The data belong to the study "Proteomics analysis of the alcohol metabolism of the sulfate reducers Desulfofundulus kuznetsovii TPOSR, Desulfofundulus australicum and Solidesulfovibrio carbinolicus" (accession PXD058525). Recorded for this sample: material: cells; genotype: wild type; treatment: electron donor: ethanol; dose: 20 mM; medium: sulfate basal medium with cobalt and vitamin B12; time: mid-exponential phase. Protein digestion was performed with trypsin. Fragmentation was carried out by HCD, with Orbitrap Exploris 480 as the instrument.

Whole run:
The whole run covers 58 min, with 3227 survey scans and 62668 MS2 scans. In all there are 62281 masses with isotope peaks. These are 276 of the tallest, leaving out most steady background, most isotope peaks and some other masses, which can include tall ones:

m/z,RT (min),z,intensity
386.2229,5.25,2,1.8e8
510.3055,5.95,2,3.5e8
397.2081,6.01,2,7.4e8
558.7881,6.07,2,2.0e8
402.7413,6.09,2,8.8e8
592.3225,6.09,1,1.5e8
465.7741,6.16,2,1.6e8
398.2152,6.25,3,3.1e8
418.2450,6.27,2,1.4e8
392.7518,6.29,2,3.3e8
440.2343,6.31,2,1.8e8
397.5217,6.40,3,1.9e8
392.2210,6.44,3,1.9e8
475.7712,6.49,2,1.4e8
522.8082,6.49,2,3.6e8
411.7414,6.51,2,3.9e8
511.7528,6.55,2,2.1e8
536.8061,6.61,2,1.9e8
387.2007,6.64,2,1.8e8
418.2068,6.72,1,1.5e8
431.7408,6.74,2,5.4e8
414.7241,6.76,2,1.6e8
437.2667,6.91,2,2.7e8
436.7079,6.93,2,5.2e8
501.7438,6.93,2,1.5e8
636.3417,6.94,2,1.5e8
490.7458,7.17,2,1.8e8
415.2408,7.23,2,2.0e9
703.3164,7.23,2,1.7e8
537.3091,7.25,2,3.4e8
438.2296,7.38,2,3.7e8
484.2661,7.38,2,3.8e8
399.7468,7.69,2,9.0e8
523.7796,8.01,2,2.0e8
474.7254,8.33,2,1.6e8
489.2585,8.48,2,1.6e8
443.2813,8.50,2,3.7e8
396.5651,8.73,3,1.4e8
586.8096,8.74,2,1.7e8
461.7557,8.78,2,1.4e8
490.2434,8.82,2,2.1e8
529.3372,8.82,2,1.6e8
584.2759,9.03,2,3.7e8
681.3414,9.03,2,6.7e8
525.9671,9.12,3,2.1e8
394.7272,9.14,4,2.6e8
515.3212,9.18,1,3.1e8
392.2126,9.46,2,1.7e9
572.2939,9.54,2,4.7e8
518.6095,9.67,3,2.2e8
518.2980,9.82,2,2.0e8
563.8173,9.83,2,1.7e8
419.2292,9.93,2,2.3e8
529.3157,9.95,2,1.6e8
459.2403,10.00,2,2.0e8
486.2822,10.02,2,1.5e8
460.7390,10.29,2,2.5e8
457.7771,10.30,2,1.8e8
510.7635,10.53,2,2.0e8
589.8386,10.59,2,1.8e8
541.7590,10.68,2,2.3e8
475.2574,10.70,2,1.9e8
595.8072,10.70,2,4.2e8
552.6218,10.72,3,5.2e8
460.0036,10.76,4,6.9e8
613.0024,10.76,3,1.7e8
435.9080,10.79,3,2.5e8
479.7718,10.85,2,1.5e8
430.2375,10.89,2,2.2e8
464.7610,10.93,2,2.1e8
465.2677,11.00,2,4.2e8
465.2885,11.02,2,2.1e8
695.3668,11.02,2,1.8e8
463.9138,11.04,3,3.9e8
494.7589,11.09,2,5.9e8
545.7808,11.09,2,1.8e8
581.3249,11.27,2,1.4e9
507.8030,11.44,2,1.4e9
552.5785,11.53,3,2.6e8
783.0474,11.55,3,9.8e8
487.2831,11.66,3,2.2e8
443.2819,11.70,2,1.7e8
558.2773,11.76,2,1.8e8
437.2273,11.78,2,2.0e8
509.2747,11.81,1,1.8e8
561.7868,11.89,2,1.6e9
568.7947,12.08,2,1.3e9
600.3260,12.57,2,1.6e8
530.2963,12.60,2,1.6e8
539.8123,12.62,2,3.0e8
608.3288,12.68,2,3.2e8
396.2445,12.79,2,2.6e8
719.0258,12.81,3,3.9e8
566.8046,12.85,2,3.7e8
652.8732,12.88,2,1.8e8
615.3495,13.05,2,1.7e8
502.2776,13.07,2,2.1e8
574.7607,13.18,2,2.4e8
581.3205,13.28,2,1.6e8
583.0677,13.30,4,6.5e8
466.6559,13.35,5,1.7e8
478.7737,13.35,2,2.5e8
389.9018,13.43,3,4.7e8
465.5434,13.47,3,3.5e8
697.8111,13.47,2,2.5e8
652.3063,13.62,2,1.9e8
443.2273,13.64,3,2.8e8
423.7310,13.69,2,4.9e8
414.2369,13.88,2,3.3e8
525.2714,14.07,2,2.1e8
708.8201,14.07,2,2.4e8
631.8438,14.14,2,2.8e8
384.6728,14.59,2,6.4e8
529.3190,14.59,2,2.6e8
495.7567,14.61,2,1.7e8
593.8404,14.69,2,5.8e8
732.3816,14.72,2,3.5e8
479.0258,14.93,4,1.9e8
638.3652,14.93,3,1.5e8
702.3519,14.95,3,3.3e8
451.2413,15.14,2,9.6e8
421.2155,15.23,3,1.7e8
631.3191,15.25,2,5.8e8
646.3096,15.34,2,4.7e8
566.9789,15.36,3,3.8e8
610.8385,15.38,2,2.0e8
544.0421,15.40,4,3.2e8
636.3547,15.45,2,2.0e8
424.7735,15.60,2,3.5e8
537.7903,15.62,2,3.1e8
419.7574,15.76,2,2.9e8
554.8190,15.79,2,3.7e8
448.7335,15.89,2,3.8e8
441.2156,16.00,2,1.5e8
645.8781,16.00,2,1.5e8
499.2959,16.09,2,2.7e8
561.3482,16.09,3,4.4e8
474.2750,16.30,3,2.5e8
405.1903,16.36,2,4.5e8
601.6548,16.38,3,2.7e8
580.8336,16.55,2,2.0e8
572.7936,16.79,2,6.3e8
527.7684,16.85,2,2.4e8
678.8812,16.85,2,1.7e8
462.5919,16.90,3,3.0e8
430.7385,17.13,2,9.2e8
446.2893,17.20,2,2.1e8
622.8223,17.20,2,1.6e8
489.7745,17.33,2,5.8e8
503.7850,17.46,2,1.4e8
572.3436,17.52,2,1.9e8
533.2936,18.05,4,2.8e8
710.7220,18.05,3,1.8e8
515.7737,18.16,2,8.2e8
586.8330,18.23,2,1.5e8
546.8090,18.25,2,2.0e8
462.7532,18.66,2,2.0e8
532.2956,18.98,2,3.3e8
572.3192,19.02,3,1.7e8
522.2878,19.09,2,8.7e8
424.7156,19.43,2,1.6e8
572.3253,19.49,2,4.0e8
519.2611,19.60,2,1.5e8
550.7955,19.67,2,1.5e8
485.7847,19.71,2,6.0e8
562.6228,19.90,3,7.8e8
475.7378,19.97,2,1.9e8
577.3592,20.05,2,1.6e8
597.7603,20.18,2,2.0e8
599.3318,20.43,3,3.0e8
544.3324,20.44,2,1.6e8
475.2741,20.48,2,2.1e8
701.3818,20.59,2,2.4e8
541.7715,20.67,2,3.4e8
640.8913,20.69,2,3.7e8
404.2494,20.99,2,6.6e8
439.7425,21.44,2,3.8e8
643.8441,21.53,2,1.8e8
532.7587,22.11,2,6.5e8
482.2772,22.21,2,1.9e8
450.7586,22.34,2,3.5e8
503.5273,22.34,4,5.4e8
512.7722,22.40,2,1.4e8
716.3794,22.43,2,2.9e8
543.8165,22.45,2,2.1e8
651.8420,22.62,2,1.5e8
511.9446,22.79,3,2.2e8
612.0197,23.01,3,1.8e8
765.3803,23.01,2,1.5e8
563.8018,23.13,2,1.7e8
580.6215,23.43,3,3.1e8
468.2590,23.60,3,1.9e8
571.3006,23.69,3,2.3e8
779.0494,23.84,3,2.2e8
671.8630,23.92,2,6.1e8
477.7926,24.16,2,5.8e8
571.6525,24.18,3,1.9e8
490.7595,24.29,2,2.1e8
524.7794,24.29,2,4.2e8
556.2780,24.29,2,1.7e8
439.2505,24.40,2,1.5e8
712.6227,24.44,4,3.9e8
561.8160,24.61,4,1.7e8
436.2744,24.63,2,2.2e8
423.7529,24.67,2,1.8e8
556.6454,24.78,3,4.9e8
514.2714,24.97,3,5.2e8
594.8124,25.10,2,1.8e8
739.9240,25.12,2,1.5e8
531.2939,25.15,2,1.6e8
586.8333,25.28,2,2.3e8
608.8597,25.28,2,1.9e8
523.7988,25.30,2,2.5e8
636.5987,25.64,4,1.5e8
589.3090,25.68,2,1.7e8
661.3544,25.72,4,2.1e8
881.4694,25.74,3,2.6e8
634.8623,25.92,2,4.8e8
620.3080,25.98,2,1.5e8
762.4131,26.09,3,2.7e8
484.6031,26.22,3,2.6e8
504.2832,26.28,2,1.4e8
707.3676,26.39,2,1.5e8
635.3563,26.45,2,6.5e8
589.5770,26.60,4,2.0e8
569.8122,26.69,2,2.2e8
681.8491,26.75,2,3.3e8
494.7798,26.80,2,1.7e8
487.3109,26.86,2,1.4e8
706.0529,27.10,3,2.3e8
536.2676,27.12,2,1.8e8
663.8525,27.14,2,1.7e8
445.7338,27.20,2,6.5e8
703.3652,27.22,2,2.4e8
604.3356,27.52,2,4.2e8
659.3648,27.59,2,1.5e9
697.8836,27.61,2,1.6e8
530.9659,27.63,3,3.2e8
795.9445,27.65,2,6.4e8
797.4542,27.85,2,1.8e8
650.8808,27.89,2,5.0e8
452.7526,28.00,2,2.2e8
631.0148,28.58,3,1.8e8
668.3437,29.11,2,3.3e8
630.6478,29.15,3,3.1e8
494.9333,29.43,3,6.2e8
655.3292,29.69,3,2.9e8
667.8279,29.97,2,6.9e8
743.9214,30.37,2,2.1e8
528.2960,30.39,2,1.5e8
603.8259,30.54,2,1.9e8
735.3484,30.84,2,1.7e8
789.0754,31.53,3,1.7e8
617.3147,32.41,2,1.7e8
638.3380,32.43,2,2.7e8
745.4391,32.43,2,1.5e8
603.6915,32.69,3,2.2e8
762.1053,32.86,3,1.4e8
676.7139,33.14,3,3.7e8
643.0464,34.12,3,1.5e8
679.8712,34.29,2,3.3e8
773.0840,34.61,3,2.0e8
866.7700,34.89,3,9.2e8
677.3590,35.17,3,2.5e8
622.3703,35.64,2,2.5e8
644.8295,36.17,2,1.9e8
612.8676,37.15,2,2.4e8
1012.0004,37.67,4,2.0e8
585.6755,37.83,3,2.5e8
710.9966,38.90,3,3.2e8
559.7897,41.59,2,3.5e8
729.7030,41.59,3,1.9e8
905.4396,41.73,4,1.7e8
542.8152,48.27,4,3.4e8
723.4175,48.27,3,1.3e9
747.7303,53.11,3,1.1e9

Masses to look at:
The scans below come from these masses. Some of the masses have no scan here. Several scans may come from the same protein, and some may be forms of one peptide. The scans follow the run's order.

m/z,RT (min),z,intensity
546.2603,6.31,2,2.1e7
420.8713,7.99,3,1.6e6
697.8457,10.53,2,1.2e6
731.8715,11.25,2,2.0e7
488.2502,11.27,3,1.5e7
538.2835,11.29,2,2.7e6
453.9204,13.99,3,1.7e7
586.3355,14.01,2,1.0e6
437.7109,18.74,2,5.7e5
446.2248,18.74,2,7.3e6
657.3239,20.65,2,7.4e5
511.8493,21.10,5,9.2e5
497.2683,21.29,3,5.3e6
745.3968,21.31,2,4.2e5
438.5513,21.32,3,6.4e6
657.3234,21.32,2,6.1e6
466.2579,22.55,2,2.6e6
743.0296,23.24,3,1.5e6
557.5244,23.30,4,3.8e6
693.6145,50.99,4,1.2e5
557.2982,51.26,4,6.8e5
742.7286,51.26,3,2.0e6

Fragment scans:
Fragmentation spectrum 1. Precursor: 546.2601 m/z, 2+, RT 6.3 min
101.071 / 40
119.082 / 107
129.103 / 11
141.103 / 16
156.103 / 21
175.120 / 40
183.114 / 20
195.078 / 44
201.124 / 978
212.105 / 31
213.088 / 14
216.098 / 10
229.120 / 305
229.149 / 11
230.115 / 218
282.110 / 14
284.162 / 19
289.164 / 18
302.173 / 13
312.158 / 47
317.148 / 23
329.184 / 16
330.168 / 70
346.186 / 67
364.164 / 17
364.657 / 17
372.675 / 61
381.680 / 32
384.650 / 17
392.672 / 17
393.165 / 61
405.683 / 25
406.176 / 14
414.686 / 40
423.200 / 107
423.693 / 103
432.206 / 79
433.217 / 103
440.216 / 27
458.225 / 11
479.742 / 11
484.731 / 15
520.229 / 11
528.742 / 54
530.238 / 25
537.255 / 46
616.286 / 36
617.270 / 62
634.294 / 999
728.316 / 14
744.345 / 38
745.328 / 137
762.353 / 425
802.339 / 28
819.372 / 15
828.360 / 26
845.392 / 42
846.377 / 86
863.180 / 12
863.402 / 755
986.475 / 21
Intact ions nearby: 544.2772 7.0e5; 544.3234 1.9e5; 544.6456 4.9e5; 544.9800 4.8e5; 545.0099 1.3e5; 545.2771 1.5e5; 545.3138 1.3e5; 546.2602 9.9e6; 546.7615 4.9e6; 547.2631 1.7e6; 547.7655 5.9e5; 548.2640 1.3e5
Peptide matches:
- DITQSNSGNR (secure)
Source protein: Pyruvate carboxylase (C3Y92_12890, A0A4P6HN69, Solidesulfovibrio carbinolicus)
Identified fragments: y1 175.120 | y2 289.164 | y3 346.186 | y4 433.217 | y6 634.294 | y7 762.353 | y7++ 381.680 | y8 863.402 | y8++ 432.206 | b2 229.120 | b3 330.168 | b4 458.225 | y5-NH3 530.238 | y6-H2O 616.286 | y6-NH3 617.270 | y7-H2O 744.345 | y7-NH3 745.328 | y7-H2O++ 372.675 | y8-H2O 845.392 | y8-NH3 846.377 | y8-H2O++ 423.200 | y8-NH3++ 423.693 | y9-H2O++ 479.742 | b3-H2O 312.158 | b4-H2O 440.216 | a2 201.124 | a3 302.173 | precursor-H2O++ 537.255 | int. TQ-H2O 212.105 | int. QS 216.098 | int. TQ 230.115 | int. TQS 317.148 | Imm-Q 101.071

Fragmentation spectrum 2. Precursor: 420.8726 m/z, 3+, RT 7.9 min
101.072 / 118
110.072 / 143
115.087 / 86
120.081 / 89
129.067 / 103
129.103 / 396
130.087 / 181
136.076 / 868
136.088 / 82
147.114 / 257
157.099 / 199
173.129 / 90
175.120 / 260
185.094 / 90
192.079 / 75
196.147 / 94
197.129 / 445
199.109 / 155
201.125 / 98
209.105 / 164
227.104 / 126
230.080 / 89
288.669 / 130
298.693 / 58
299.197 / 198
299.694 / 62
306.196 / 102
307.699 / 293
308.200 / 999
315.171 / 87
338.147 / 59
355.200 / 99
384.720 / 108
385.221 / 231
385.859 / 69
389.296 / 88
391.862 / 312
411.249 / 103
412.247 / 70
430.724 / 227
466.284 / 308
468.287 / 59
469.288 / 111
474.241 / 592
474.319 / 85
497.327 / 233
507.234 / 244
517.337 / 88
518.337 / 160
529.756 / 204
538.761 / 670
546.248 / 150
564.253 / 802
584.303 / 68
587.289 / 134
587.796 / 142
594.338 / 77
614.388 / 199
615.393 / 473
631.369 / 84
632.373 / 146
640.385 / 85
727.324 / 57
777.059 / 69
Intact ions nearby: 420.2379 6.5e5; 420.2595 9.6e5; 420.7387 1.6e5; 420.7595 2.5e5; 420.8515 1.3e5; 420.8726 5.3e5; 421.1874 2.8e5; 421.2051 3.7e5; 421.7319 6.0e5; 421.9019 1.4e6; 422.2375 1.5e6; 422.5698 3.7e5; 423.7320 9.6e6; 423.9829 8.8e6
Peptide matches:
- SPESPYPRGDR (probable)
Source protein: Pyruvate carboxylase (C3Y92_12890, A0A4P6HN69, Solidesulfovibrio carbinolicus)
Identified fragments: y1 175.120 | y7++ 430.724 | y8++ 474.241 | y9++ 538.761 | y10++ 587.289 | y10+++ 391.862 | b2 185.094 | y9-H2O++ 529.756 | a2 157.099 | Imm-Y 136.076 | y10++ isotope 587.796

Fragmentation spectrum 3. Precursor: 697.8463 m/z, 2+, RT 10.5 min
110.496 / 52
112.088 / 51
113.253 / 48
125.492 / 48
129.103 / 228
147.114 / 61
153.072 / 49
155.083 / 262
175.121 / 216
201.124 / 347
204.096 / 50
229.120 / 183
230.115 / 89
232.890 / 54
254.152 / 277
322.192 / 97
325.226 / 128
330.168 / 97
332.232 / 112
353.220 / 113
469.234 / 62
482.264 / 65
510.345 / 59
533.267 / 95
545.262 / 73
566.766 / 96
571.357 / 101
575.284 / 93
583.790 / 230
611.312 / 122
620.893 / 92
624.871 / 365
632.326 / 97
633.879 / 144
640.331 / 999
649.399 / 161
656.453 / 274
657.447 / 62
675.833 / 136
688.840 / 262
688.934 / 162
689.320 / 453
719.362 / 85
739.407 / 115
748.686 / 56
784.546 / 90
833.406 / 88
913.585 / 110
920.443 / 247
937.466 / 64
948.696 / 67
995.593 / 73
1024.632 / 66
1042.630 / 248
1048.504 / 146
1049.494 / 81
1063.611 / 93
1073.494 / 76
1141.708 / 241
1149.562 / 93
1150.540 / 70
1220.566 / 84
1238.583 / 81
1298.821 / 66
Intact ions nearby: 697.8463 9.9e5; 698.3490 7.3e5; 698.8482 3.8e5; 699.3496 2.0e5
Compared with scan 1, the neutral mass is about 303.17 Da heavier. Shared peaks include that scan's b2, b3 and y1. Shifted by that mass, divided by the ion's charge: scan 1's y6 to 937.466 (y8 here), y7++ to 533.267 (y9++ here), y8++ to 583.790 (y10++ here).
Peptide matches:
- DITQSNSGNRFR (probable)
Source protein: Pyruvate carboxylase (C3Y92_12890, A0A4P6HN69, Solidesulfovibrio carbinolicus)
Identified fragments: y1 175.121 | y2 322.192 | y8 937.466 | y8++ 469.234 | y9++ 533.267 | y10++ 583.790 | y11++ 640.331 | b2 229.120 | b3 330.168 | b5 545.262 | b10 1073.494 | b11 1220.566 | y5-NH3 632.326 | y6-NH3 719.362 | y7-NH3 833.406 | y8-NH3 920.443 | y9-NH3 1048.504 | y10-NH3 1149.562 | y10-NH3++ 575.284 | a2 201.124 | precursor-H2O++ 688.840 | int. TQ 230.115 | Imm-R-NH3 112.088

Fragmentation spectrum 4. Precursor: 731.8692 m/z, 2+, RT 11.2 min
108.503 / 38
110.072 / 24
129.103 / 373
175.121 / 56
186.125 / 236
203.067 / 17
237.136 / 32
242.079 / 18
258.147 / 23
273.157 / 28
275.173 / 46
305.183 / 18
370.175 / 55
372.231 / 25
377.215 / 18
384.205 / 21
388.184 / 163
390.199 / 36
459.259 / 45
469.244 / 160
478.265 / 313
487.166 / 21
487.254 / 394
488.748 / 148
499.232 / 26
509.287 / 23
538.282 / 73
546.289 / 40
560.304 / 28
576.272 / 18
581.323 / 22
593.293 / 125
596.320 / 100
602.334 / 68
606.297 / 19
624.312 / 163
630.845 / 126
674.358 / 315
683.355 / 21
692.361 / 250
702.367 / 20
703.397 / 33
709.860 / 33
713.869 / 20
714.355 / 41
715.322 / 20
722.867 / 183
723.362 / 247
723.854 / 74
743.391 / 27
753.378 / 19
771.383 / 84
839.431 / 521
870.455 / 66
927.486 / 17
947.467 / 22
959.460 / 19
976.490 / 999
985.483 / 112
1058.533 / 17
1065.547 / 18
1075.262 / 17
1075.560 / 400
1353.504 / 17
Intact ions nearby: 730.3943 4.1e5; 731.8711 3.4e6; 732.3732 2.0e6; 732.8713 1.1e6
Peptide matches:
- DSGKVHFVDTTTR (secure)
Source protein: Pyruvate carboxylase (C3Y92_12890, A0A4P6HN69, Solidesulfovibrio carbinolicus)
Identified fragments: y1 175.121 | y3 377.215 | y4 478.265 | y5 593.293 | y6 692.361 | y7 839.431 | y8 976.490 | y8++ 488.748 | y9 1075.560 | y9++ 538.282 | y10++ 602.334 | y11++ 630.845 | y12++ 674.358 | b2 203.067 | b4 388.184 | b5 487.254 | b6 624.312 | b7 771.383 | b8 870.455 | b9 985.483 | y5-NH3 576.272 | y8-NH3 959.460 | y9-NH3 1058.533 | b3-H2O 242.079 | b4-H2O 370.175 | b5-H2O 469.244 | b6-H2O 606.297 | b7-H2O 753.378 | a5 459.259 | a6 596.320 | a7 743.391 | precursor-H2O++ 722.867 | precursor-NH3++ 723.362 | int. GK 186.125 | int. VH 237.136 | int. SGK 273.157 | int. VHF 384.205 | int. HFVD 499.232 | Imm-H 110.072

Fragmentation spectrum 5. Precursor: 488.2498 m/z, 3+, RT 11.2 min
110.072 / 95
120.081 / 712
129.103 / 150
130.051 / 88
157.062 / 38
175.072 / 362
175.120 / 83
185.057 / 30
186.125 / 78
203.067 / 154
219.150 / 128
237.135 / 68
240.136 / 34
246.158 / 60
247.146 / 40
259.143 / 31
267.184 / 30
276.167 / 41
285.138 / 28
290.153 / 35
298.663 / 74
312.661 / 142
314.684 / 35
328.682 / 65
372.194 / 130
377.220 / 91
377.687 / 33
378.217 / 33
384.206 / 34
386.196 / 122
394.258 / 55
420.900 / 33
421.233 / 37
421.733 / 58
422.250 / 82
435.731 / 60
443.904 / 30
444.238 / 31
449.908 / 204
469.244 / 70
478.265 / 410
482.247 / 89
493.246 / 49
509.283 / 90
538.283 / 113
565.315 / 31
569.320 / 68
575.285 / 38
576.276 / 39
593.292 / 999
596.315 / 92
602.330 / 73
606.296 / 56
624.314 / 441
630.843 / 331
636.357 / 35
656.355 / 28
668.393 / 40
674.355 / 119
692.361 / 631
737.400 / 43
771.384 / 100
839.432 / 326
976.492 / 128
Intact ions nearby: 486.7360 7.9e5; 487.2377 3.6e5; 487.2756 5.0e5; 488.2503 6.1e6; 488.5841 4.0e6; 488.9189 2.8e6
The same neutral mass as scan 4, at another charge and at about the same time. The peaks in common include that scan's y5, y6, y7, y8, y9++, y10++, y11++ and y12++.
Peptide matches:
- DSGKVHFVDTTTR (secure)
Source protein: Pyruvate carboxylase (C3Y92_12890, A0A4P6HN69, Solidesulfovibrio carbinolicus)
Identified fragments: y1 175.120 | y2 276.167 | y3 377.220 | y4 478.265 | y5 593.292 | y6 692.361 | y7 839.432 | y8 976.492 | y9++ 538.283 | y10++ 602.330 | y11++ 630.843 | y11+++ 420.900 | y12++ 674.355 | y12+++ 449.908 | b2 203.067 | b6 624.314 | b6++ 312.661 | b7 771.384 | b7++ 386.196 | b8++ 435.731 | b9++ 493.246 | y2-NH3 259.143 | y5-H2O 575.285 | b2-H2O 185.057 | b5-H2O 469.244 | a2 175.072 | a6 596.315 | precursor-H2O+++ 482.247 | int. GK 186.125 | int. FV-CO 219.150 | int. VH 237.135 | int. FV 247.146 | int. HF 285.138 | int. VHF 384.206 | Imm-H 110.072 | Imm-F 120.081 | y11+++ isotope 421.233

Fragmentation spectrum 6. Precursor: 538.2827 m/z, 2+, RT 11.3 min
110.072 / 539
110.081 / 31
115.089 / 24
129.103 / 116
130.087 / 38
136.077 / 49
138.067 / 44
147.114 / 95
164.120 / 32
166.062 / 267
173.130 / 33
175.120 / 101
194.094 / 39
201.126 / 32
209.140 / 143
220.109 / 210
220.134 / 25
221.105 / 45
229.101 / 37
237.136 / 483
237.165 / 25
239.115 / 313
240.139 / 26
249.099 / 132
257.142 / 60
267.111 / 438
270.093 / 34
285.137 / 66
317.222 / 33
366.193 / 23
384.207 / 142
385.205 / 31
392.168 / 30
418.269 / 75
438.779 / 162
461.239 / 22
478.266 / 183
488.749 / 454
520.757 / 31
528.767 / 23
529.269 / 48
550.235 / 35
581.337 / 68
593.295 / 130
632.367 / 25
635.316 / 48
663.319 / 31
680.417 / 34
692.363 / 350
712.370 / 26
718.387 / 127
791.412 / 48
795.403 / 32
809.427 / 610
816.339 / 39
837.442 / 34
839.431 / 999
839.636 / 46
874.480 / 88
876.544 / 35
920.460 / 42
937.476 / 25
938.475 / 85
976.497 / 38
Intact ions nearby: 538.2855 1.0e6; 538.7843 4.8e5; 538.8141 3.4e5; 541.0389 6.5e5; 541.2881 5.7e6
Compared with scan 4, this peptide measures about 387.17 Da lighter. The peaks in common include scan 4's y1, y4, y5, y6, y7, y8 and y8++. Shifted by that mass: that scan's b6 to 237.136 (b2 here), b7 to 384.207 (b3 here).
Peptide matches:
- VHFVDTTTR (secure)
Source protein: Pyruvate carboxylase (C3Y92_12890, A0A4P6HN69, Solidesulfovibrio carbinolicus)
Identified fragments: y1 175.120 | y4 478.266 | y5 593.295 | y6 692.363 | y7 839.431 | y8 976.497 | y8++ 488.749 | b2 237.136 | b3 384.207 | y4-NH3 461.239 | b3-H2O 366.193 | a2 209.140 | int. HF-CO 257.142 | int. HF 285.137 | Imm-H 110.072

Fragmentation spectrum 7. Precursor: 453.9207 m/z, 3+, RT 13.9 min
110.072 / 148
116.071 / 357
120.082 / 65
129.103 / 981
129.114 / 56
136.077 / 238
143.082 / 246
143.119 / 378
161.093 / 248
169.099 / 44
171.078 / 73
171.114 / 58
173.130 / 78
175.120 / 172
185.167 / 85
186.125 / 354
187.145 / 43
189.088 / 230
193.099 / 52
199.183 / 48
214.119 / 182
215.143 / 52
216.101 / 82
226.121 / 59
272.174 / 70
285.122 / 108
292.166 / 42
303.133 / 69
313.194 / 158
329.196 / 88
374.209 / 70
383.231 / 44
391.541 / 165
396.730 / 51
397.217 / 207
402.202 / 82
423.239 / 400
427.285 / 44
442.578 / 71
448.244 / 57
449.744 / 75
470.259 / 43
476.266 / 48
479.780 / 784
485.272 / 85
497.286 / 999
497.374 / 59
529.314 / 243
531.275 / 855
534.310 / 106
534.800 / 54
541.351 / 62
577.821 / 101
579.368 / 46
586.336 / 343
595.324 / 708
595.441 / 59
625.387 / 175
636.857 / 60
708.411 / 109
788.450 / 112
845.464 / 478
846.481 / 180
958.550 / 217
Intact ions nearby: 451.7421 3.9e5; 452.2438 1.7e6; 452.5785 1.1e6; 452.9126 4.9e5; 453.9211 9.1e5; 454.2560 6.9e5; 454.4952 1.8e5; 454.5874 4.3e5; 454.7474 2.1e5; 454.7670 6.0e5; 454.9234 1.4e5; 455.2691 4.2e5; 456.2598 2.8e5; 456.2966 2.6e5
Peptide matches:
- STNVLGYKPQPR (secure)
Source protein: Pyruvate carboxylase (C3Y92_12890, A0A4P6HN69, Solidesulfovibrio carbinolicus)
Identified fragments: y1 175.120 | y2 272.174 | y4 497.286 | y5 625.387 | y5++ 313.194 | y6 788.450 | y7 845.464 | y7++ 423.239 | y8 958.550 | y8++ 479.780 | y9++ 529.314 | y10++ 586.336 | y11++ 636.857 | b2 189.088 | b3 303.133 | b4 402.202 | y10-NH3++ 577.821 | b2-H2O 171.078 | b3-H2O 285.122 | a2 161.093 | precursor-NH3+++ 448.244 | int. LG-CO 143.119 | int. LG 171.114 | int. NV-CO 186.125 | int. NV 214.119 | int. TN 216.101 | int. PQ 226.121 | int. YK 292.166 | Imm-R 129.114 | Imm-Y 136.077

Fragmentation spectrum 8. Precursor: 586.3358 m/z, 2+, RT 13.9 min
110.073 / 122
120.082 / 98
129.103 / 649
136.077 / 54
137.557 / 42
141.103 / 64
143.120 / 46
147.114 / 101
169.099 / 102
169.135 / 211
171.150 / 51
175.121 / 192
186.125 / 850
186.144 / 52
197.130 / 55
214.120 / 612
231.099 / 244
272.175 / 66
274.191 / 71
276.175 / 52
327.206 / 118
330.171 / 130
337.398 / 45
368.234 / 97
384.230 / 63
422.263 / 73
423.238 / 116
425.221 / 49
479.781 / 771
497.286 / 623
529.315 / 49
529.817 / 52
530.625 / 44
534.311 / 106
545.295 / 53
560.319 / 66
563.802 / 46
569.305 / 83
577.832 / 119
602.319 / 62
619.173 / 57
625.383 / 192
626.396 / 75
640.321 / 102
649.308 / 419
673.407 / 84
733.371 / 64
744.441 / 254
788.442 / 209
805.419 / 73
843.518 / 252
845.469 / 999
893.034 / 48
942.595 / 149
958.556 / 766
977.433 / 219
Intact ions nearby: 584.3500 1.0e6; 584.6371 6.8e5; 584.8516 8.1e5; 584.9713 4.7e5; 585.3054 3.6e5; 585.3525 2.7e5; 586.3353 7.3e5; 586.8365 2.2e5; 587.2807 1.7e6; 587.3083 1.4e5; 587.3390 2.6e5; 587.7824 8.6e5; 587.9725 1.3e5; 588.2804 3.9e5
Against scan 7, this peptide measures about 188.08 Da lighter. The two peak together, so the shorter may have broken off the longer in the ion source. Recurring here: that scan's y4, y5, y6, y7, y7++, y8, y8++ and y9++. Shifted by that mass: that scan's b4 to 214.120 (b2 here).
Peptide matches:
- NVLGYKPQPR (secure)
Source protein: Pyruvate carboxylase (C3Y92_12890, A0A4P6HN69, Solidesulfovibrio carbinolicus)
Identified fragments: y1 175.121 | y2 272.175 | y4 497.286 | y5 625.383 | y6 788.442 | y7 845.469 | y7++ 423.238 | y8 958.556 | y8++ 479.781 | y9++ 529.315 | b2 214.120 | b3 327.206 | b4 384.230 | a2 186.125 | precursor-NH3++ 577.832 | Imm-Y 136.077 | y9++ isotope 529.817

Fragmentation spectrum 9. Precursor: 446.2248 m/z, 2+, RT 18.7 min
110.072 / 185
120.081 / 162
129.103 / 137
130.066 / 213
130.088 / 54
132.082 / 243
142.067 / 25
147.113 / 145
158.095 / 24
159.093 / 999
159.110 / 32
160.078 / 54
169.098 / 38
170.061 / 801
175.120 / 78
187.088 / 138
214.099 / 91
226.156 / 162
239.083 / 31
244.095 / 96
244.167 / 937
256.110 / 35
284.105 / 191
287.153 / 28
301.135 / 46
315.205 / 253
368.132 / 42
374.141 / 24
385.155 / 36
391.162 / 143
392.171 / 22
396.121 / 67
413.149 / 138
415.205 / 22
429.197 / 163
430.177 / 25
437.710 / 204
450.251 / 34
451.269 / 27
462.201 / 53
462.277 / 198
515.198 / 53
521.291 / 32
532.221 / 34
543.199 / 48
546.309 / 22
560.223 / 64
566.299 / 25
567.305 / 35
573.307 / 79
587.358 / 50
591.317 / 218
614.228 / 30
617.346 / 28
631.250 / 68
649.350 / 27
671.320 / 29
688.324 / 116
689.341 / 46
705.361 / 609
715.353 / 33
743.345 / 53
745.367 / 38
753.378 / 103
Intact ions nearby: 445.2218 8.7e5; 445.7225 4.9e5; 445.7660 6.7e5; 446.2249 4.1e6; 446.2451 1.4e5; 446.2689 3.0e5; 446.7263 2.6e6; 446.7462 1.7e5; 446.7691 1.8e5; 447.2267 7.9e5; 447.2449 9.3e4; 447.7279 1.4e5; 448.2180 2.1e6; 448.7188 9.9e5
Peptide matches:
- WNEFAPK (secure)
Source protein: Pyruvate carboxylase (C3Y92_12890, A0A4P6HN69, Solidesulfovibrio carbinolicus)
Identified fragments: y1 147.113 | y2 244.167 | y3 315.205 | y4 462.277 | y5 591.317 | y6 705.361 | b2 301.135 | b3 430.177 | y1-H2O 129.103 | y1-NH3 130.088 | y2-H2O 226.156 | y5-H2O 573.307 | y5-H2O++ 287.153 | y6-NH3 688.324 | b2-NH3 284.105 | b3-NH3 413.149 | b4-NH3 560.223 | b5-NH3 631.250 | precursor-NH3++ 437.710 | int. AP 169.098 | int. NE 244.095 | int. NEF 391.162 | int. NEFA 462.201 | Imm-F 120.081 | Imm-W 159.093

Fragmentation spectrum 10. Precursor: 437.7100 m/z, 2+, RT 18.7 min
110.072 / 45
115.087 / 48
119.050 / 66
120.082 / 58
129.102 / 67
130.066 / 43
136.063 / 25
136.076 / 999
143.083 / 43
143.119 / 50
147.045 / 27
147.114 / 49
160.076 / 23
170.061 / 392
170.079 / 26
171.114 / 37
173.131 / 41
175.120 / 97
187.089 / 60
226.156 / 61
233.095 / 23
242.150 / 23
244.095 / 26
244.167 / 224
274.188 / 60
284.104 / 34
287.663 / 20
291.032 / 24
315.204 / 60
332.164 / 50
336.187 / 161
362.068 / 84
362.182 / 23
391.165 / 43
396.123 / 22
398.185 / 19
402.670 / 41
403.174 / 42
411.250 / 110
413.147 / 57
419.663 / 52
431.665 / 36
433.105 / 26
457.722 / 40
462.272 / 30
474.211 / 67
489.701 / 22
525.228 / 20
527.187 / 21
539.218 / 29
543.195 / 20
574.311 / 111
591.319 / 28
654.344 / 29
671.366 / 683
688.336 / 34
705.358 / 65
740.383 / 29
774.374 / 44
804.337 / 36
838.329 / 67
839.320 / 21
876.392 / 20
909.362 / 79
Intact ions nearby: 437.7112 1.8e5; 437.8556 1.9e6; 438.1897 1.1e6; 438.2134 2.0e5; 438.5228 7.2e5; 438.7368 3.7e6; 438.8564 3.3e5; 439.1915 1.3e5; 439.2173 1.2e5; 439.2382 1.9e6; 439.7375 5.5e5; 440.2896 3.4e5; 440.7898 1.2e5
Peptide matches:
- WN(-17.03)EFAPK (uncertain)
Source protein: Pyruvate carboxylase (C3Y92_12890, A0A4P6HN69, Solidesulfovibrio carbinolicus), if the peptide is right
Identified fragments: y1 147.114 | y2 244.167 | y3 315.204 | y4 462.272 | y5 591.319 | y6 688.336 | b2 284.104 | b3 413.147 | y1-H2O 129.102 | y2-H2O 226.156 | b3-NH3 396.123 | b4-NH3 543.195 | Imm-F 120.082

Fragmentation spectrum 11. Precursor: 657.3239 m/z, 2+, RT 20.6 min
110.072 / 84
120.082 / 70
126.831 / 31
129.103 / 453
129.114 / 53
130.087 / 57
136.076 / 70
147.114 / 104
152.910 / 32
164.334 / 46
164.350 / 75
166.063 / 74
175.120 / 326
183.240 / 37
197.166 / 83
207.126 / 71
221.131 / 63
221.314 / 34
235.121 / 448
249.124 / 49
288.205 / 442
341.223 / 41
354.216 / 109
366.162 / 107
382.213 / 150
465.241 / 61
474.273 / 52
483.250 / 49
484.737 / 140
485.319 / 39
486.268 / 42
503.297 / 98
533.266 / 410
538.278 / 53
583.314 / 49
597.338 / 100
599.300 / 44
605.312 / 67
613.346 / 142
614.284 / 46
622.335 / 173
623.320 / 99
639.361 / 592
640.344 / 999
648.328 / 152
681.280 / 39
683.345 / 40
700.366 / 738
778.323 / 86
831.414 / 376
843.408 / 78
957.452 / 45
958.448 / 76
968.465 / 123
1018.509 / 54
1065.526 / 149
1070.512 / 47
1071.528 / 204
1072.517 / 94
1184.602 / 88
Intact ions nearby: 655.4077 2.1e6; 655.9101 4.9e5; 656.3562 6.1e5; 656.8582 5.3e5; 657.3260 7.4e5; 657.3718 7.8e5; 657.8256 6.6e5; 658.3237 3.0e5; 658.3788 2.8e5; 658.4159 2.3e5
Peptide matches:
- FTPHMPEADLR (secure)
Source protein: Pyruvate carboxylase (C3Y92_12890, A0A4P6HN69, Solidesulfovibrio carbinolicus)
Identified fragments: y1 175.120 | y2 288.205 | y4 474.273 | y6 700.366 | y7 831.414 | y8 968.465 | y8++ 484.737 | y9 1065.526 | y9++ 533.266 | b2 249.124 | b5 614.284 | y6-NH3 683.345 | a2 221.131 | precursor-H2O++ 648.328 | int. PHM 366.162 | Imm-H 110.072 | Imm-F 120.082 | Imm-R 129.114

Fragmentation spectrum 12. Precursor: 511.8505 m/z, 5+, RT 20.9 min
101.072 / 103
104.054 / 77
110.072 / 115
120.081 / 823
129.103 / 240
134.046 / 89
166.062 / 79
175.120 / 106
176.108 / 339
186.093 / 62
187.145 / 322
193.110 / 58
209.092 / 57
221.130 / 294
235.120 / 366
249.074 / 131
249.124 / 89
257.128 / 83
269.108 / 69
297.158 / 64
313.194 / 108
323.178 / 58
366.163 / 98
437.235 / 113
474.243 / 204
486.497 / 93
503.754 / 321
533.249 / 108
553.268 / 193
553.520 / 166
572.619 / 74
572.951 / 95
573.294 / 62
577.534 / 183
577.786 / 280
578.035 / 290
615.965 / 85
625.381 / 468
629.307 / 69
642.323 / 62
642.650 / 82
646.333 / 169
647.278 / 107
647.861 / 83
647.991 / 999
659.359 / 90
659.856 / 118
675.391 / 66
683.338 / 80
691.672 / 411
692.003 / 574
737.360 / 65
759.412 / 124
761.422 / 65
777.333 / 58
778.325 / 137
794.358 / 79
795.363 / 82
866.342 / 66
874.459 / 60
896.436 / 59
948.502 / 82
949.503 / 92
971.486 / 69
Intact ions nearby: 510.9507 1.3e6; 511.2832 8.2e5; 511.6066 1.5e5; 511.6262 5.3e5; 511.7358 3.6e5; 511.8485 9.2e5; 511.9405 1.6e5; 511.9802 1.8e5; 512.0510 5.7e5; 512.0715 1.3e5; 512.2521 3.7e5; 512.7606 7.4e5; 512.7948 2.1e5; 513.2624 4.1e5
Peptide matches:
- FTPHMPEADLRSPESPYPRGDR (uncertain)
Source protein: Pyruvate carboxylase (C3Y92_12890, A0A4P6HN69, Solidesulfovibrio carbinolicus), if the peptide is right
Identified fragments: y1 175.120 | y8++ 474.243 | y15+++ 572.619 | y17++ 971.486 | y17+++ 647.991 | y18+++ 691.672 | y19+++ 737.360 | b2 249.124 | a2 221.130 | int. PHM 366.163 | Imm-M 104.054 | Imm-H 110.072 | Imm-F 120.081 | y15+++ isotope 572.951 | y18+++ isotope 692.003

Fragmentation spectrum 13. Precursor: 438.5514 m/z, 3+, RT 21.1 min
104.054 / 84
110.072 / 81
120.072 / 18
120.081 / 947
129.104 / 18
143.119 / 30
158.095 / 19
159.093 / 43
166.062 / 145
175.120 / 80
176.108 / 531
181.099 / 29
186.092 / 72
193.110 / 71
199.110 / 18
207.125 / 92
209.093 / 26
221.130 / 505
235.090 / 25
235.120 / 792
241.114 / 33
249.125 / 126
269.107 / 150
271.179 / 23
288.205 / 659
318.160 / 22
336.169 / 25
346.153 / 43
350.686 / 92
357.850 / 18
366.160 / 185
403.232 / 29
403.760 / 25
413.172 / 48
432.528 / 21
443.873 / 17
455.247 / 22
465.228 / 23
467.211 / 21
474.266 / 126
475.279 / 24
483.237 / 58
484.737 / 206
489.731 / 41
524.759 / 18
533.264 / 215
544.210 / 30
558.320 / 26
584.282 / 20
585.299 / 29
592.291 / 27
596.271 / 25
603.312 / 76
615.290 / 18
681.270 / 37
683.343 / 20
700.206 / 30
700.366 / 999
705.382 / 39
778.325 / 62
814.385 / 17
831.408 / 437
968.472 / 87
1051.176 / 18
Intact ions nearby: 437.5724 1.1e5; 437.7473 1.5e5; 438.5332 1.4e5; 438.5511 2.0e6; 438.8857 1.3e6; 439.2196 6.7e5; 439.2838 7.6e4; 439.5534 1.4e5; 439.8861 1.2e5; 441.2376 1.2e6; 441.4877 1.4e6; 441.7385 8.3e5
The same neutral mass as scan 11, at another charge and at about the same time. The peaks in common include that scan's y1, y2, y4, y6, y7, y8, y8++ and y9++.
Peptide matches:
- FTPHMPEADLR (secure)
Source protein: Pyruvate carboxylase (C3Y92_12890, A0A4P6HN69, Solidesulfovibrio carbinolicus)
Identified fragments: y1 175.120 | y2 288.205 | y3 403.232 | y4 474.266 | y5 603.312 | y6 700.366 | y6++ 350.686 | y7 831.408 | y8 968.472 | y8++ 484.737 | y9++ 533.264 | b2 249.125 | b4 483.237 | y1-NH3 158.095 | y2-NH3 271.179 | y5-H2O 585.299 | y6-NH3 683.343 | y7-NH3 814.385 | b4-H2O 465.228 | b5-H2O 596.271 | a2 221.130 | int. TP-H2O 181.099 | int. TP 199.110 | int. PH-CO 207.125 | int. PH 235.120 | int. HM-CO 241.114 | int. HM 269.107 | int. TPH-H2O 318.160 | int. TPH 336.169 | int. PHM 366.160 | int. PEAD 413.172 | int. TPHM 467.211 | Imm-M 104.054 | Imm-H 110.072 | Imm-F 120.081

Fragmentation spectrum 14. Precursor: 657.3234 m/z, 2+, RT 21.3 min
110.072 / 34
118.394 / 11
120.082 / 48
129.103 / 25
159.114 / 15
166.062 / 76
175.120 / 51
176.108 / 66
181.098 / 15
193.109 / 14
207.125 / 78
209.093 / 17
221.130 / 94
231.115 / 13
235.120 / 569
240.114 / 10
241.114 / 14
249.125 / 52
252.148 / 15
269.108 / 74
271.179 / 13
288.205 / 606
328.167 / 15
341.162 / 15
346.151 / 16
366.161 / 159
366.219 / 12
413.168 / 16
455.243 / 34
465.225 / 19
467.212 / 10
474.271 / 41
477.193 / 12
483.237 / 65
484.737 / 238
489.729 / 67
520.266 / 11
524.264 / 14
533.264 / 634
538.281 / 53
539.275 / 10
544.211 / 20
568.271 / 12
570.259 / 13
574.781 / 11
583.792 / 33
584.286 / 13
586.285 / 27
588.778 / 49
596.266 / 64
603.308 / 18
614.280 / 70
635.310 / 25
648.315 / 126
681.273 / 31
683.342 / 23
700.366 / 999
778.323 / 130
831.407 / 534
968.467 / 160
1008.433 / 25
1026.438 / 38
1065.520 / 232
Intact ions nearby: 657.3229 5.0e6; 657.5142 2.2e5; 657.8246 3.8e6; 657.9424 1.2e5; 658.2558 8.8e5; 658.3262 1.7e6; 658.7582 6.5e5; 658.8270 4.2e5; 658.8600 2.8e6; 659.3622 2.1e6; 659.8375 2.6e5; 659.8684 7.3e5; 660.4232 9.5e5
The same neutral mass as scan 13, at another charge and at about the same time. The peaks in common include that scan's y2, y4, y5, y6, y7, y8, y8++ and y9++.
Peptide matches:
- FTPHMPEADLR (secure)
Source protein: Pyruvate carboxylase (C3Y92_12890, A0A4P6HN69, Solidesulfovibrio carbinolicus)
Identified fragments: y1 175.120 | y2 288.205 | y4 474.271 | y5 603.308 | y6 700.366 | y7 831.407 | y8 968.467 | y8++ 484.737 | y9 1065.520 | y9++ 533.264 | y10++ 583.792 | b2 249.125 | b4 483.237 | b5 614.280 | b9 1026.438 | y2-NH3 271.179 | y5-NH3 586.285 | y6-NH3 683.342 | y9-H2O++ 524.264 | y10-H2O++ 574.781 | b2-H2O 231.115 | b3-H2O 328.167 | b4-H2O 465.225 | b5-H2O 596.266 | b9-H2O 1008.433 | a2 221.130 | a4 455.243 | precursor-H2O++ 648.315 | int. PH-CO 207.125 | int. PH 235.120 | int. HM-CO 241.114 | int. HM 269.108 | int. PHM 366.161 | int. PEAD 413.168 | int. TPHM 467.212 | Imm-H 110.072 | Imm-F 120.082

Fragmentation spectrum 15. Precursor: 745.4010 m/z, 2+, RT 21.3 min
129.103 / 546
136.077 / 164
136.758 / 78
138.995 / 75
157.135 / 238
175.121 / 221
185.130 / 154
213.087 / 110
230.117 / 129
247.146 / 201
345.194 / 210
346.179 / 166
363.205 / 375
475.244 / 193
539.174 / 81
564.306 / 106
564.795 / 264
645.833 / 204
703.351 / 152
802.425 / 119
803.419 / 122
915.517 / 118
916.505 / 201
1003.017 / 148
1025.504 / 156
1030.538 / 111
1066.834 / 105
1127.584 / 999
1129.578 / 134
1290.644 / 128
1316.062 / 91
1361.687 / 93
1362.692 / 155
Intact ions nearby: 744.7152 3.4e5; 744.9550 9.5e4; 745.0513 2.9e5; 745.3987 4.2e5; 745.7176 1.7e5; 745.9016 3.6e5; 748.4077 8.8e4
Peptide matches:
- KAYPDLVIDYHR (secure)
Source protein: Pyruvate carboxylase (C3Y92_12890, A0A4P6HN69, Solidesulfovibrio carbinolicus)
Identified fragments: y1 175.121 | y3 475.244 | y5 703.351 | y6 802.425 | y7 915.517 | y8 1030.538 | y9 1127.584 | y9++ 564.306 | y10 1290.644 | y10++ 645.833 | y11 1361.687 | b3 363.205 | b3-H2O 345.194 | b3-NH3 346.179 | int. PD 213.087 | Imm-Y 136.077

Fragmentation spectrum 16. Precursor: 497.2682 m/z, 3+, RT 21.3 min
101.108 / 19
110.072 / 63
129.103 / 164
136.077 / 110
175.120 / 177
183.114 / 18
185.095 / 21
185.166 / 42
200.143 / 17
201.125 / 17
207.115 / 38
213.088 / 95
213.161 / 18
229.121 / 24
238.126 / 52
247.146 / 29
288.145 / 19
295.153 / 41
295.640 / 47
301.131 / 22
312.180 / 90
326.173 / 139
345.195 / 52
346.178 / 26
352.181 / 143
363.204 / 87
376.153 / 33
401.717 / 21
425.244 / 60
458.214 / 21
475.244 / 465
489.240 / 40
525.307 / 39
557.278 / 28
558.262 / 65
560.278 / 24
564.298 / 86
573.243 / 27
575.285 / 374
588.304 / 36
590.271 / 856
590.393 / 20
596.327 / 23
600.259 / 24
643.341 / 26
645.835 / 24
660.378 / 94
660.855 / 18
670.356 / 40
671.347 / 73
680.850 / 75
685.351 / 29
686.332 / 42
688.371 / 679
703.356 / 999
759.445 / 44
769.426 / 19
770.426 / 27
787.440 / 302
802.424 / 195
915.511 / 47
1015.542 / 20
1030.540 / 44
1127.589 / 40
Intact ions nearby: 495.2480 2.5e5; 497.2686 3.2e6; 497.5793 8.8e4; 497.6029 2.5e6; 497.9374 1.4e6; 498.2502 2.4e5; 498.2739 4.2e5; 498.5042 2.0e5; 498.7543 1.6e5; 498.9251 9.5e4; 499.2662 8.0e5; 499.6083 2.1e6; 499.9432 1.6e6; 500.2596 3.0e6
Same neutral mass as scan 15, at another charge and at about the same time. Recurring here: scan 15's y3, y5, y6, y7, y8, y9, y9++ and y10++.
Peptide matches:
- KAYPDLVIDYHR (secure)
Source protein: Pyruvate carboxylase (C3Y92_12890, A0A4P6HN69, Solidesulfovibrio carbinolicus)
Identified fragments: y1 175.120 | y2 312.180 | y3 475.244 | y3++ 238.126 | y4 590.271 | y4++ 295.640 | y5 703.356 | y5++ 352.181 | y6 802.424 | y6++ 401.717 | y7 915.511 | y8 1030.540 | y9 1127.589 | y9++ 564.298 | y10++ 645.835 | b2 200.143 | b3 363.204 | b5 575.285 | b5++ 288.145 | b6 688.371 | b7 787.440 | b9 1015.542 | y2-NH3 295.153 | y3-NH3 458.214 | y4-NH3 573.243 | y5-H2O 685.351 | y5-NH3 686.332 | b2-NH3 183.114 | b3-H2O 345.195 | b3-NH3 346.178 | b5-H2O 557.278 | b5-NH3 558.262 | b6-H2O 670.356 | b6-NH3 671.347 | b7-H2O 769.426 | a1 101.108 | a6 660.378 | a7 759.445 | int. PD-CO 185.095 | int. LV-CO 185.166 | int. DL-CO 201.125 | int. PD 213.088 | int. LV 213.161 | int. DL 229.121 | int. YH 301.131 | int. PDL 326.173 | int. YPD 376.153 | int. PDLV 425.244 | int. YPDL 489.240 | Imm-H 110.072 | Imm-Y 136.077

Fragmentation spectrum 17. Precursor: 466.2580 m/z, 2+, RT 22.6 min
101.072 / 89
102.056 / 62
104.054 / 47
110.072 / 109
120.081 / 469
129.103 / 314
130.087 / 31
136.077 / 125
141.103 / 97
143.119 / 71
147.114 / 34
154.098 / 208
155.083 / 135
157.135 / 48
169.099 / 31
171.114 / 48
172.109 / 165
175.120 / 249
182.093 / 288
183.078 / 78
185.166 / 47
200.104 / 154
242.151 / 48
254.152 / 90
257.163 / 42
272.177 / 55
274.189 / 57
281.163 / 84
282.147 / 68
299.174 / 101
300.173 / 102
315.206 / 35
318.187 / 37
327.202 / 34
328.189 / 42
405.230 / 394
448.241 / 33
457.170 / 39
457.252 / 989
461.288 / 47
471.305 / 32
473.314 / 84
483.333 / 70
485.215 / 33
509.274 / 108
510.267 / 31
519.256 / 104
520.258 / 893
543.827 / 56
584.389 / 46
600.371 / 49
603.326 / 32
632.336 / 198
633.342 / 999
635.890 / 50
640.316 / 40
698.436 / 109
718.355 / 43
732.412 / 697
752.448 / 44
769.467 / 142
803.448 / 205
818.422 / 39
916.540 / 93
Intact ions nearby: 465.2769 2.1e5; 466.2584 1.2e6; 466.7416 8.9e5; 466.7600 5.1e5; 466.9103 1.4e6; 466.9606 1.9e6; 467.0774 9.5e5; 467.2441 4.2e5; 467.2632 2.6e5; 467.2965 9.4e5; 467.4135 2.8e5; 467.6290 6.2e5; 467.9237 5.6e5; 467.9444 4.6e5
Peptide matches:
- QAVLDMVR (secure)
Source protein: Pyruvate carboxylase (C3Y92_12890, A0A4P6HN69, Solidesulfovibrio carbinolicus)
Identified fragments: y1 175.120 | y2 274.189 | y3 405.230 | y4 520.258 | y5 633.342 | y6 732.412 | y7 803.448 | b2 200.104 | b3 299.174 | y2-NH3 257.163 | b2-H2O 182.093 | b2-NH3 183.078 | b3-H2O 281.163 | b3-NH3 282.147 | b5-H2O 509.274 | b6-H2O 640.316 | a1 101.072 | a2 172.109 | precursor-H2O++ 457.252 | int. AV-CO 143.119 | int. AV 171.114 | int. VLD 328.189 | Imm-M 104.054
Looks chimeric with: KALGLFANLRPAK (3+, m/z 466.96): y1 147.114 | y3 315.206 | y4 471.305 | b5 483.333 | y5 584.389 | y6 698.436 | y7 769.467 | y8 916.540

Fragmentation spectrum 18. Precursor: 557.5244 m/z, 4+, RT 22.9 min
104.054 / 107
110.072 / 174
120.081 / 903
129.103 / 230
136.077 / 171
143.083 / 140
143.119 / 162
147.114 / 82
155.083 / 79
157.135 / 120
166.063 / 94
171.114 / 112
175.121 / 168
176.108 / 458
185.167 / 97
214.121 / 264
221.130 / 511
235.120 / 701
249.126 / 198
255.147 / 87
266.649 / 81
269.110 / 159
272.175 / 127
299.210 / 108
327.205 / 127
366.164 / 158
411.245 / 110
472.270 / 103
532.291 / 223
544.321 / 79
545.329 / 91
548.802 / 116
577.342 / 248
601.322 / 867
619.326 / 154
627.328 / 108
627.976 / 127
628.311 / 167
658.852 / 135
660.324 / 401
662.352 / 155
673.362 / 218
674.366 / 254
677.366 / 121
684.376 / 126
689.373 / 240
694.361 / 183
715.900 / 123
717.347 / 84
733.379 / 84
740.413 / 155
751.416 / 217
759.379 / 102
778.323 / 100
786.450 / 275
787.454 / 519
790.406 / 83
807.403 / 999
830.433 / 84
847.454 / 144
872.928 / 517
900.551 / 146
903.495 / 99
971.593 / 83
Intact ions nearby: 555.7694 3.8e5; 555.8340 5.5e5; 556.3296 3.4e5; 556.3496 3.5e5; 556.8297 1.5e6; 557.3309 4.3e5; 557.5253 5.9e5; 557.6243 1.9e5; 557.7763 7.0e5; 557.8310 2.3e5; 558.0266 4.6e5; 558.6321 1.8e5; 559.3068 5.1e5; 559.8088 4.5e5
Compared with scan 13, the neutral mass is about 913.44 Da heavier. Shared peaks include that scan's b2 and y1. Shifted by that mass, divided by the ion's charge: scan 13's y6++ to 807.403 (y14++ here).
Peptide matches:
- FTPHMPEADLRSPESPYPR (secure)
Source protein: Pyruvate carboxylase (C3Y92_12890, A0A4P6HN69, Solidesulfovibrio carbinolicus)
Identified fragments: y1 175.121 | y2 272.175 | y4 532.291 | y4++ 266.649 | y5 619.326 | y10++ 601.322 | y11++ 658.852 | y12++ 694.361 | y14++ 807.403 | y15++ 872.928 | y16+++ 627.976 | y17+++ 660.324 | b2 249.126 | y2-NH3 255.147 | a2 221.130 | int. PH 235.120 | int. HM 269.110 | int. PHM 366.164 | Imm-M 104.054 | Imm-H 110.072 | Imm-F 120.081 | Imm-Y 136.077 | y16+++ isotope 628.311
Looks chimeric with: AAAILELQQR (2+, m/z 556.83): b2 143.083 | b3 214.121 | b4 327.205 | y4 544.321 | y6 786.450

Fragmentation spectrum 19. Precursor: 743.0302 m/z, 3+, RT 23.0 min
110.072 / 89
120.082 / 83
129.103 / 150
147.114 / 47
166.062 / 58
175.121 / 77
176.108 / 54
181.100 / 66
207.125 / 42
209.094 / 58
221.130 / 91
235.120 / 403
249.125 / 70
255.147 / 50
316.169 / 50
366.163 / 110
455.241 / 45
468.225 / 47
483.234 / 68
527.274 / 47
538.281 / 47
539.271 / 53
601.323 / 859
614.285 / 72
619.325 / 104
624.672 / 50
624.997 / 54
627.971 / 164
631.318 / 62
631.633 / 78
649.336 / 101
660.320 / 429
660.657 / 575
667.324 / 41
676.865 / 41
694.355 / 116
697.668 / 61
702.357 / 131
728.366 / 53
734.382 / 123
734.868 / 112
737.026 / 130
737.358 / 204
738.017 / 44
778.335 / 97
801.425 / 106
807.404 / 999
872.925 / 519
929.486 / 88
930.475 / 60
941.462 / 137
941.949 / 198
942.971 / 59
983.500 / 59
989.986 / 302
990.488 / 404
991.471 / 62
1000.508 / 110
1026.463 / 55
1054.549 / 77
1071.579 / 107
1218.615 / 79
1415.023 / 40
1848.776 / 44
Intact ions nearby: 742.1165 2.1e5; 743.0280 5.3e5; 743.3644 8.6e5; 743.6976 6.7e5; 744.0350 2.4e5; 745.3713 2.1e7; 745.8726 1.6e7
Same neutral mass as scan 18, in a different charge state and at about the same time. Recurring here: that scan's y1, y5, y10++, y12++, y14++, y15++, y16+++ and y17+++.
Peptide matches:
- FTPHMPEADLRSPESPYPR (probable)
Source protein: Pyruvate carboxylase (C3Y92_12890, A0A4P6HN69, Solidesulfovibrio carbinolicus)
Identified fragments: y1 175.121 | y5 619.325 | y10++ 601.323 | y12++ 694.355 | y14++ 807.404 | y15++ 872.925 | y16++ 941.462 | y16+++ 627.971 | y17++ 989.986 | y17+++ 660.320 | b2 249.125 | b4 483.234 | b5 614.285 | y2-NH3 255.147 | a2 221.130 | a4 455.241 | precursor-H2O+++ 737.026 | precursor-NH3+++ 737.358 | int. PH-CO 207.125 | int. PH 235.120 | int. PHM 366.163 | Imm-H 110.072 | Imm-F 120.082 | y17+++ isotope 660.657 | y17++ isotope 990.488

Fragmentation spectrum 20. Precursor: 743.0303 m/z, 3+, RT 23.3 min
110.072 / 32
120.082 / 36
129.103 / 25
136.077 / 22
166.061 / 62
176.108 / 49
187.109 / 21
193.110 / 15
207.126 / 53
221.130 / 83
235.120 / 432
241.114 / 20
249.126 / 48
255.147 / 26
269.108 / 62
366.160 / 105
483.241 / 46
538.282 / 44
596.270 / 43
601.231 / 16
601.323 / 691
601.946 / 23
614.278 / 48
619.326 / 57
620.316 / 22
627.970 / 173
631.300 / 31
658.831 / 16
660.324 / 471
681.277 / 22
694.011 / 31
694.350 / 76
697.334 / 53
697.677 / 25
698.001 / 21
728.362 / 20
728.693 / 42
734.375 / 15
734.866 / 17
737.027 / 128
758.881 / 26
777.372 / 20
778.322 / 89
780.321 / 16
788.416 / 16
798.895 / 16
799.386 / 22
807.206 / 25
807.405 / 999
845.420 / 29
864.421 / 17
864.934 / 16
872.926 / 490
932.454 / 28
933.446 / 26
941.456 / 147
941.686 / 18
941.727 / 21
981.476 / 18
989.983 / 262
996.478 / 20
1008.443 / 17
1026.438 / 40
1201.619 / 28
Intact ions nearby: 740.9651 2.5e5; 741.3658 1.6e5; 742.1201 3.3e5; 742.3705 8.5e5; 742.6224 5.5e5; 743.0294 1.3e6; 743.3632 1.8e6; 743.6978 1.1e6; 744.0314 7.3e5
The same precursor as scan 19 and at about the same time. Recurring here: scan 19's y10++, y12++, y14++, y15++, y16++, y16+++, y17++ and y17+++.
Peptide matches:
- FTPHMPEADLRSPESPYPR (secure)
Source protein: Pyruvate carboxylase (C3Y92_12890, A0A4P6HN69, Solidesulfovibrio carbinolicus)
Identified fragments: y5 619.326 | y7 845.420 | y8 932.454 | y10++ 601.323 | y11++ 658.831 | y12++ 694.350 | y13++ 758.881 | y14++ 807.405 | y15++ 872.926 | y16++ 941.456 | y16+++ 627.970 | y17++ 989.983 | y17+++ 660.324 | y18+++ 694.011 | b2 249.126 | b4 483.241 | b5 614.278 | b9 1026.438 | y2-NH3 255.147 | y14-NH3++ 798.895 | y15-NH3++ 864.421 | y17-NH3++ 981.476 | b5-H2O 596.270 | b9-H2O 1008.443 | a2 221.130 | precursor-H2O+++ 737.027 | int. PH-CO 207.126 | int. PH 235.120 | int. HM-CO 241.114 | int. HM 269.108 | int. PHM 366.160 | Imm-H 110.072 | Imm-F 120.082 | Imm-Y 136.077

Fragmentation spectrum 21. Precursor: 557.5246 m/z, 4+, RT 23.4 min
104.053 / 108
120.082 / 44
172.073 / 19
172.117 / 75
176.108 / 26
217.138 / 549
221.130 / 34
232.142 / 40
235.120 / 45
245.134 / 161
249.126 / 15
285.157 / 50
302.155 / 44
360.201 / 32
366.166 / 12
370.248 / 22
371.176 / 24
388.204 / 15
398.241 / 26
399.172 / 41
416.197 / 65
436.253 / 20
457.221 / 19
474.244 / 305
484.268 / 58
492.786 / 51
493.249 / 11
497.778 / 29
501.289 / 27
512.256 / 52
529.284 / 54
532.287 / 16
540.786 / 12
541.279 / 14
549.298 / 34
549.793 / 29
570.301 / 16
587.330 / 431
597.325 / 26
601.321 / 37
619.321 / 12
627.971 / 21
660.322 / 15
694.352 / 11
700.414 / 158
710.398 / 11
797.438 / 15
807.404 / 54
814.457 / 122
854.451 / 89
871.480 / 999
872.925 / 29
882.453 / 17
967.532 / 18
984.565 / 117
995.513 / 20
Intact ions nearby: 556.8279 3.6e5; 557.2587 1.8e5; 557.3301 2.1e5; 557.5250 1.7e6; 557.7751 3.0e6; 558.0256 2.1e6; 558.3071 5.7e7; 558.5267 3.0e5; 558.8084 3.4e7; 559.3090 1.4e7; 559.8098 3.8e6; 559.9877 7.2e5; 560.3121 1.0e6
The same neutral mass as scan 20, in a different charge state and at about the same time. Shared peaks include scan 20's b2, y5, y10++, y12++, y14++, y15++, y16+++ and y17+++.
Peptide matches:
- FTPHMPEADLRSPESPYPR (probable)
Source protein: Pyruvate carboxylase (C3Y92_12890, A0A4P6HN69, Solidesulfovibrio carbinolicus)
Identified fragments: y4 532.287 | y5 619.321 | y10++ 601.321 | y12++ 694.352 | y14++ 807.404 | y15++ 872.925 | y16+++ 627.971 | y17+++ 660.322 | b2 249.126 | a2 221.130 | Imm-M 104.053 | Imm-F 120.082
Looks chimeric with: MLGNLINQGR (2+, m/z 558.31): y2 232.142 | b2 245.134 | b3 302.155 | y3 360.201 | b4 416.197 | y4 474.244 | b5 529.284 | y5 587.330 | y6 700.414 | y7 814.457 | y8 871.480 | y9 984.565

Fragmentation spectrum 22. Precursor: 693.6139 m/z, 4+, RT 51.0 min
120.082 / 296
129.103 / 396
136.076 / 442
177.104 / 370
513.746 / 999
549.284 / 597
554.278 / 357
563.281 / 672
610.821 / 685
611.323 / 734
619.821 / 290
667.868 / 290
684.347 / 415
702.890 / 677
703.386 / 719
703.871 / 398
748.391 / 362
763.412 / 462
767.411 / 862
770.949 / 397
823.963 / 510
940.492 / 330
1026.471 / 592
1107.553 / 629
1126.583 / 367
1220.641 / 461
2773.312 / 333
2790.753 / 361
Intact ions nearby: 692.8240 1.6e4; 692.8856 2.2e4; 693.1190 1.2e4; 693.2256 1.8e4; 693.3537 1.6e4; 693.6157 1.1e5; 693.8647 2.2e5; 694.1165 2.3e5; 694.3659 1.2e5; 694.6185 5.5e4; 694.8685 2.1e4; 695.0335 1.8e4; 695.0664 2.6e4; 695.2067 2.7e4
Peptide matches:
- GFDVHHYLGVLEAILDQTAKAGGMTK (probable)
Source protein: Pyruvate carboxylase (C3Y92_12890, A0A4P6HN69, Solidesulfovibrio carbinolicus)
Identified fragments: y8 763.412 | y11 1107.553 | y11++ 554.278 | y12 1220.641 | y12++ 610.821 | y14++ 702.890 | y15++ 767.411 | y16++ 823.963 | b9 1026.471 | b9++ 513.746 | b10++ 563.281 | b11++ 619.821 | b12++ 684.347 | y1-H2O 129.103 | a2 177.104 | Imm-F 120.082 | Imm-Y 136.076 | y12++ isotope 611.323 | y14++ isotope 703.386

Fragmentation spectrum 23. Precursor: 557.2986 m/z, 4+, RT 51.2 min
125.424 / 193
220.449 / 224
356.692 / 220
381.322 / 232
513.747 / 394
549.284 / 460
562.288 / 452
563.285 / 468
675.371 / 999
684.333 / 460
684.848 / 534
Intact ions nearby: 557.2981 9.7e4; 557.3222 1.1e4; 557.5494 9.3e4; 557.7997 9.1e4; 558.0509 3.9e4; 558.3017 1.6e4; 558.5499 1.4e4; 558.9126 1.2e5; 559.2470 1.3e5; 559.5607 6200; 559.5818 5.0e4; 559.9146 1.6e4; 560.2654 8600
Against scan 22, this peptide measures about 545.26 Da lighter. Recurring here: scan 22's b9++, b10++ and b12++. Moved by the same mass: scan 22's y11 to 562.288 (y5 here), y12 to 675.371 (y6 here).
Peptide matches:
- GFDVHHYLGVLEAILDQTAK (probable)
Source protein: Pyruvate carboxylase (C3Y92_12890, A0A4P6HN69, Solidesulfovibrio carbinolicus)
Identified fragments: y5 562.288 | y6 675.371 | b9++ 513.747 | b10++ 563.285 | b12++ 684.333

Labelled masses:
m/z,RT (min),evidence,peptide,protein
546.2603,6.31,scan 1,DITQSNSGNR,Pyruvate carboxylase (A0A4P6HN69)
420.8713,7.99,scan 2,SPESPYPRGDR,Pyruvate carboxylase (A0A4P6HN69)
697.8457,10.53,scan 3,DITQSNSGNRFR,Pyruvate carboxylase (A0A4P6HN69)
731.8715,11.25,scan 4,DSGKVHFVDTTTR,Pyruvate carboxylase (A0A4P6HN69)
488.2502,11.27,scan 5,DSGKVHFVDTTTR,Pyruvate carboxylase (A0A4P6HN69)
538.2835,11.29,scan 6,VHFVDTTTR,Pyruvate carboxylase (A0A4P6HN69)
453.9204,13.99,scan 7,STNVLGYKPQPR,Pyruvate carboxylase (A0A4P6HN69)
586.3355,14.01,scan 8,NVLGYKPQPR,Pyruvate carboxylase (A0A4P6HN69)
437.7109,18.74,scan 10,WN(-17.03)EFAPK (only a guess),"Pyruvate carboxylase (A0A4P6HN69), if the peptide is right"
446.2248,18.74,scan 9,WNEFAPK,Pyruvate carboxylase (A0A4P6HN69)
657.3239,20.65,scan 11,FTPHMPEADLR,Pyruvate carboxylase (A0A4P6HN69)
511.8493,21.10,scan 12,FTPHMPEADLRSPESPYPRGDR (only a guess),"Pyruvate carboxylase (A0A4P6HN69), if the peptide is right"
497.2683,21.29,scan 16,KAYPDLVIDYHR,Pyruvate carboxylase (A0A4P6HN69)
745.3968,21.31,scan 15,KAYPDLVIDYHR,Pyruvate carboxylase (A0A4P6HN69)
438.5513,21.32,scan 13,FTPHMPEADLR,Pyruvate carboxylase (A0A4P6HN69)
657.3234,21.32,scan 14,FTPHMPEADLR,Pyruvate carboxylase (A0A4P6HN69)
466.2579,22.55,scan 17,QAVLDMVR,Pyruvate carboxylase (A0A4P6HN69)
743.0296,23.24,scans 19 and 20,FTPHMPEADLRSPESPYPR,Pyruvate carboxylase (A0A4P6HN69)
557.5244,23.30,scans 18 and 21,FTPHMPEADLRSPESPYPR,Pyruvate carboxylase (A0A4P6HN69)
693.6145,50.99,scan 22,GFDVHHYLGVLEAILDQTAKAGGMTK,Pyruvate carboxylase (A0A4P6HN69)
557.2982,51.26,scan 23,GFDVHHYLGVLEAILDQTAK,Pyruvate carboxylase (A0A4P6HN69)
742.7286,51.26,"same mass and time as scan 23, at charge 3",GFDVHHYLGVLEAILDQTAK,Pyruvate carboxylase (A0A4P6HN69)

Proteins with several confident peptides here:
- Scans 1, 2, 3, 4, 5, 6, 7, 8, 9, 11, 13, 14, 15, 16, 17, 18, 19, 20, 21, 22 and 23: 14 peptides of Pyruvate carboxylase (C3Y92_12890, A0A4P6HN69, Solidesulfovibrio carbinolicus). These scans cover residues 505-559, 604-610, 619-630, 685-710 and 742-753 of its 1231 residues. Scans 10 and 12 may belong here too.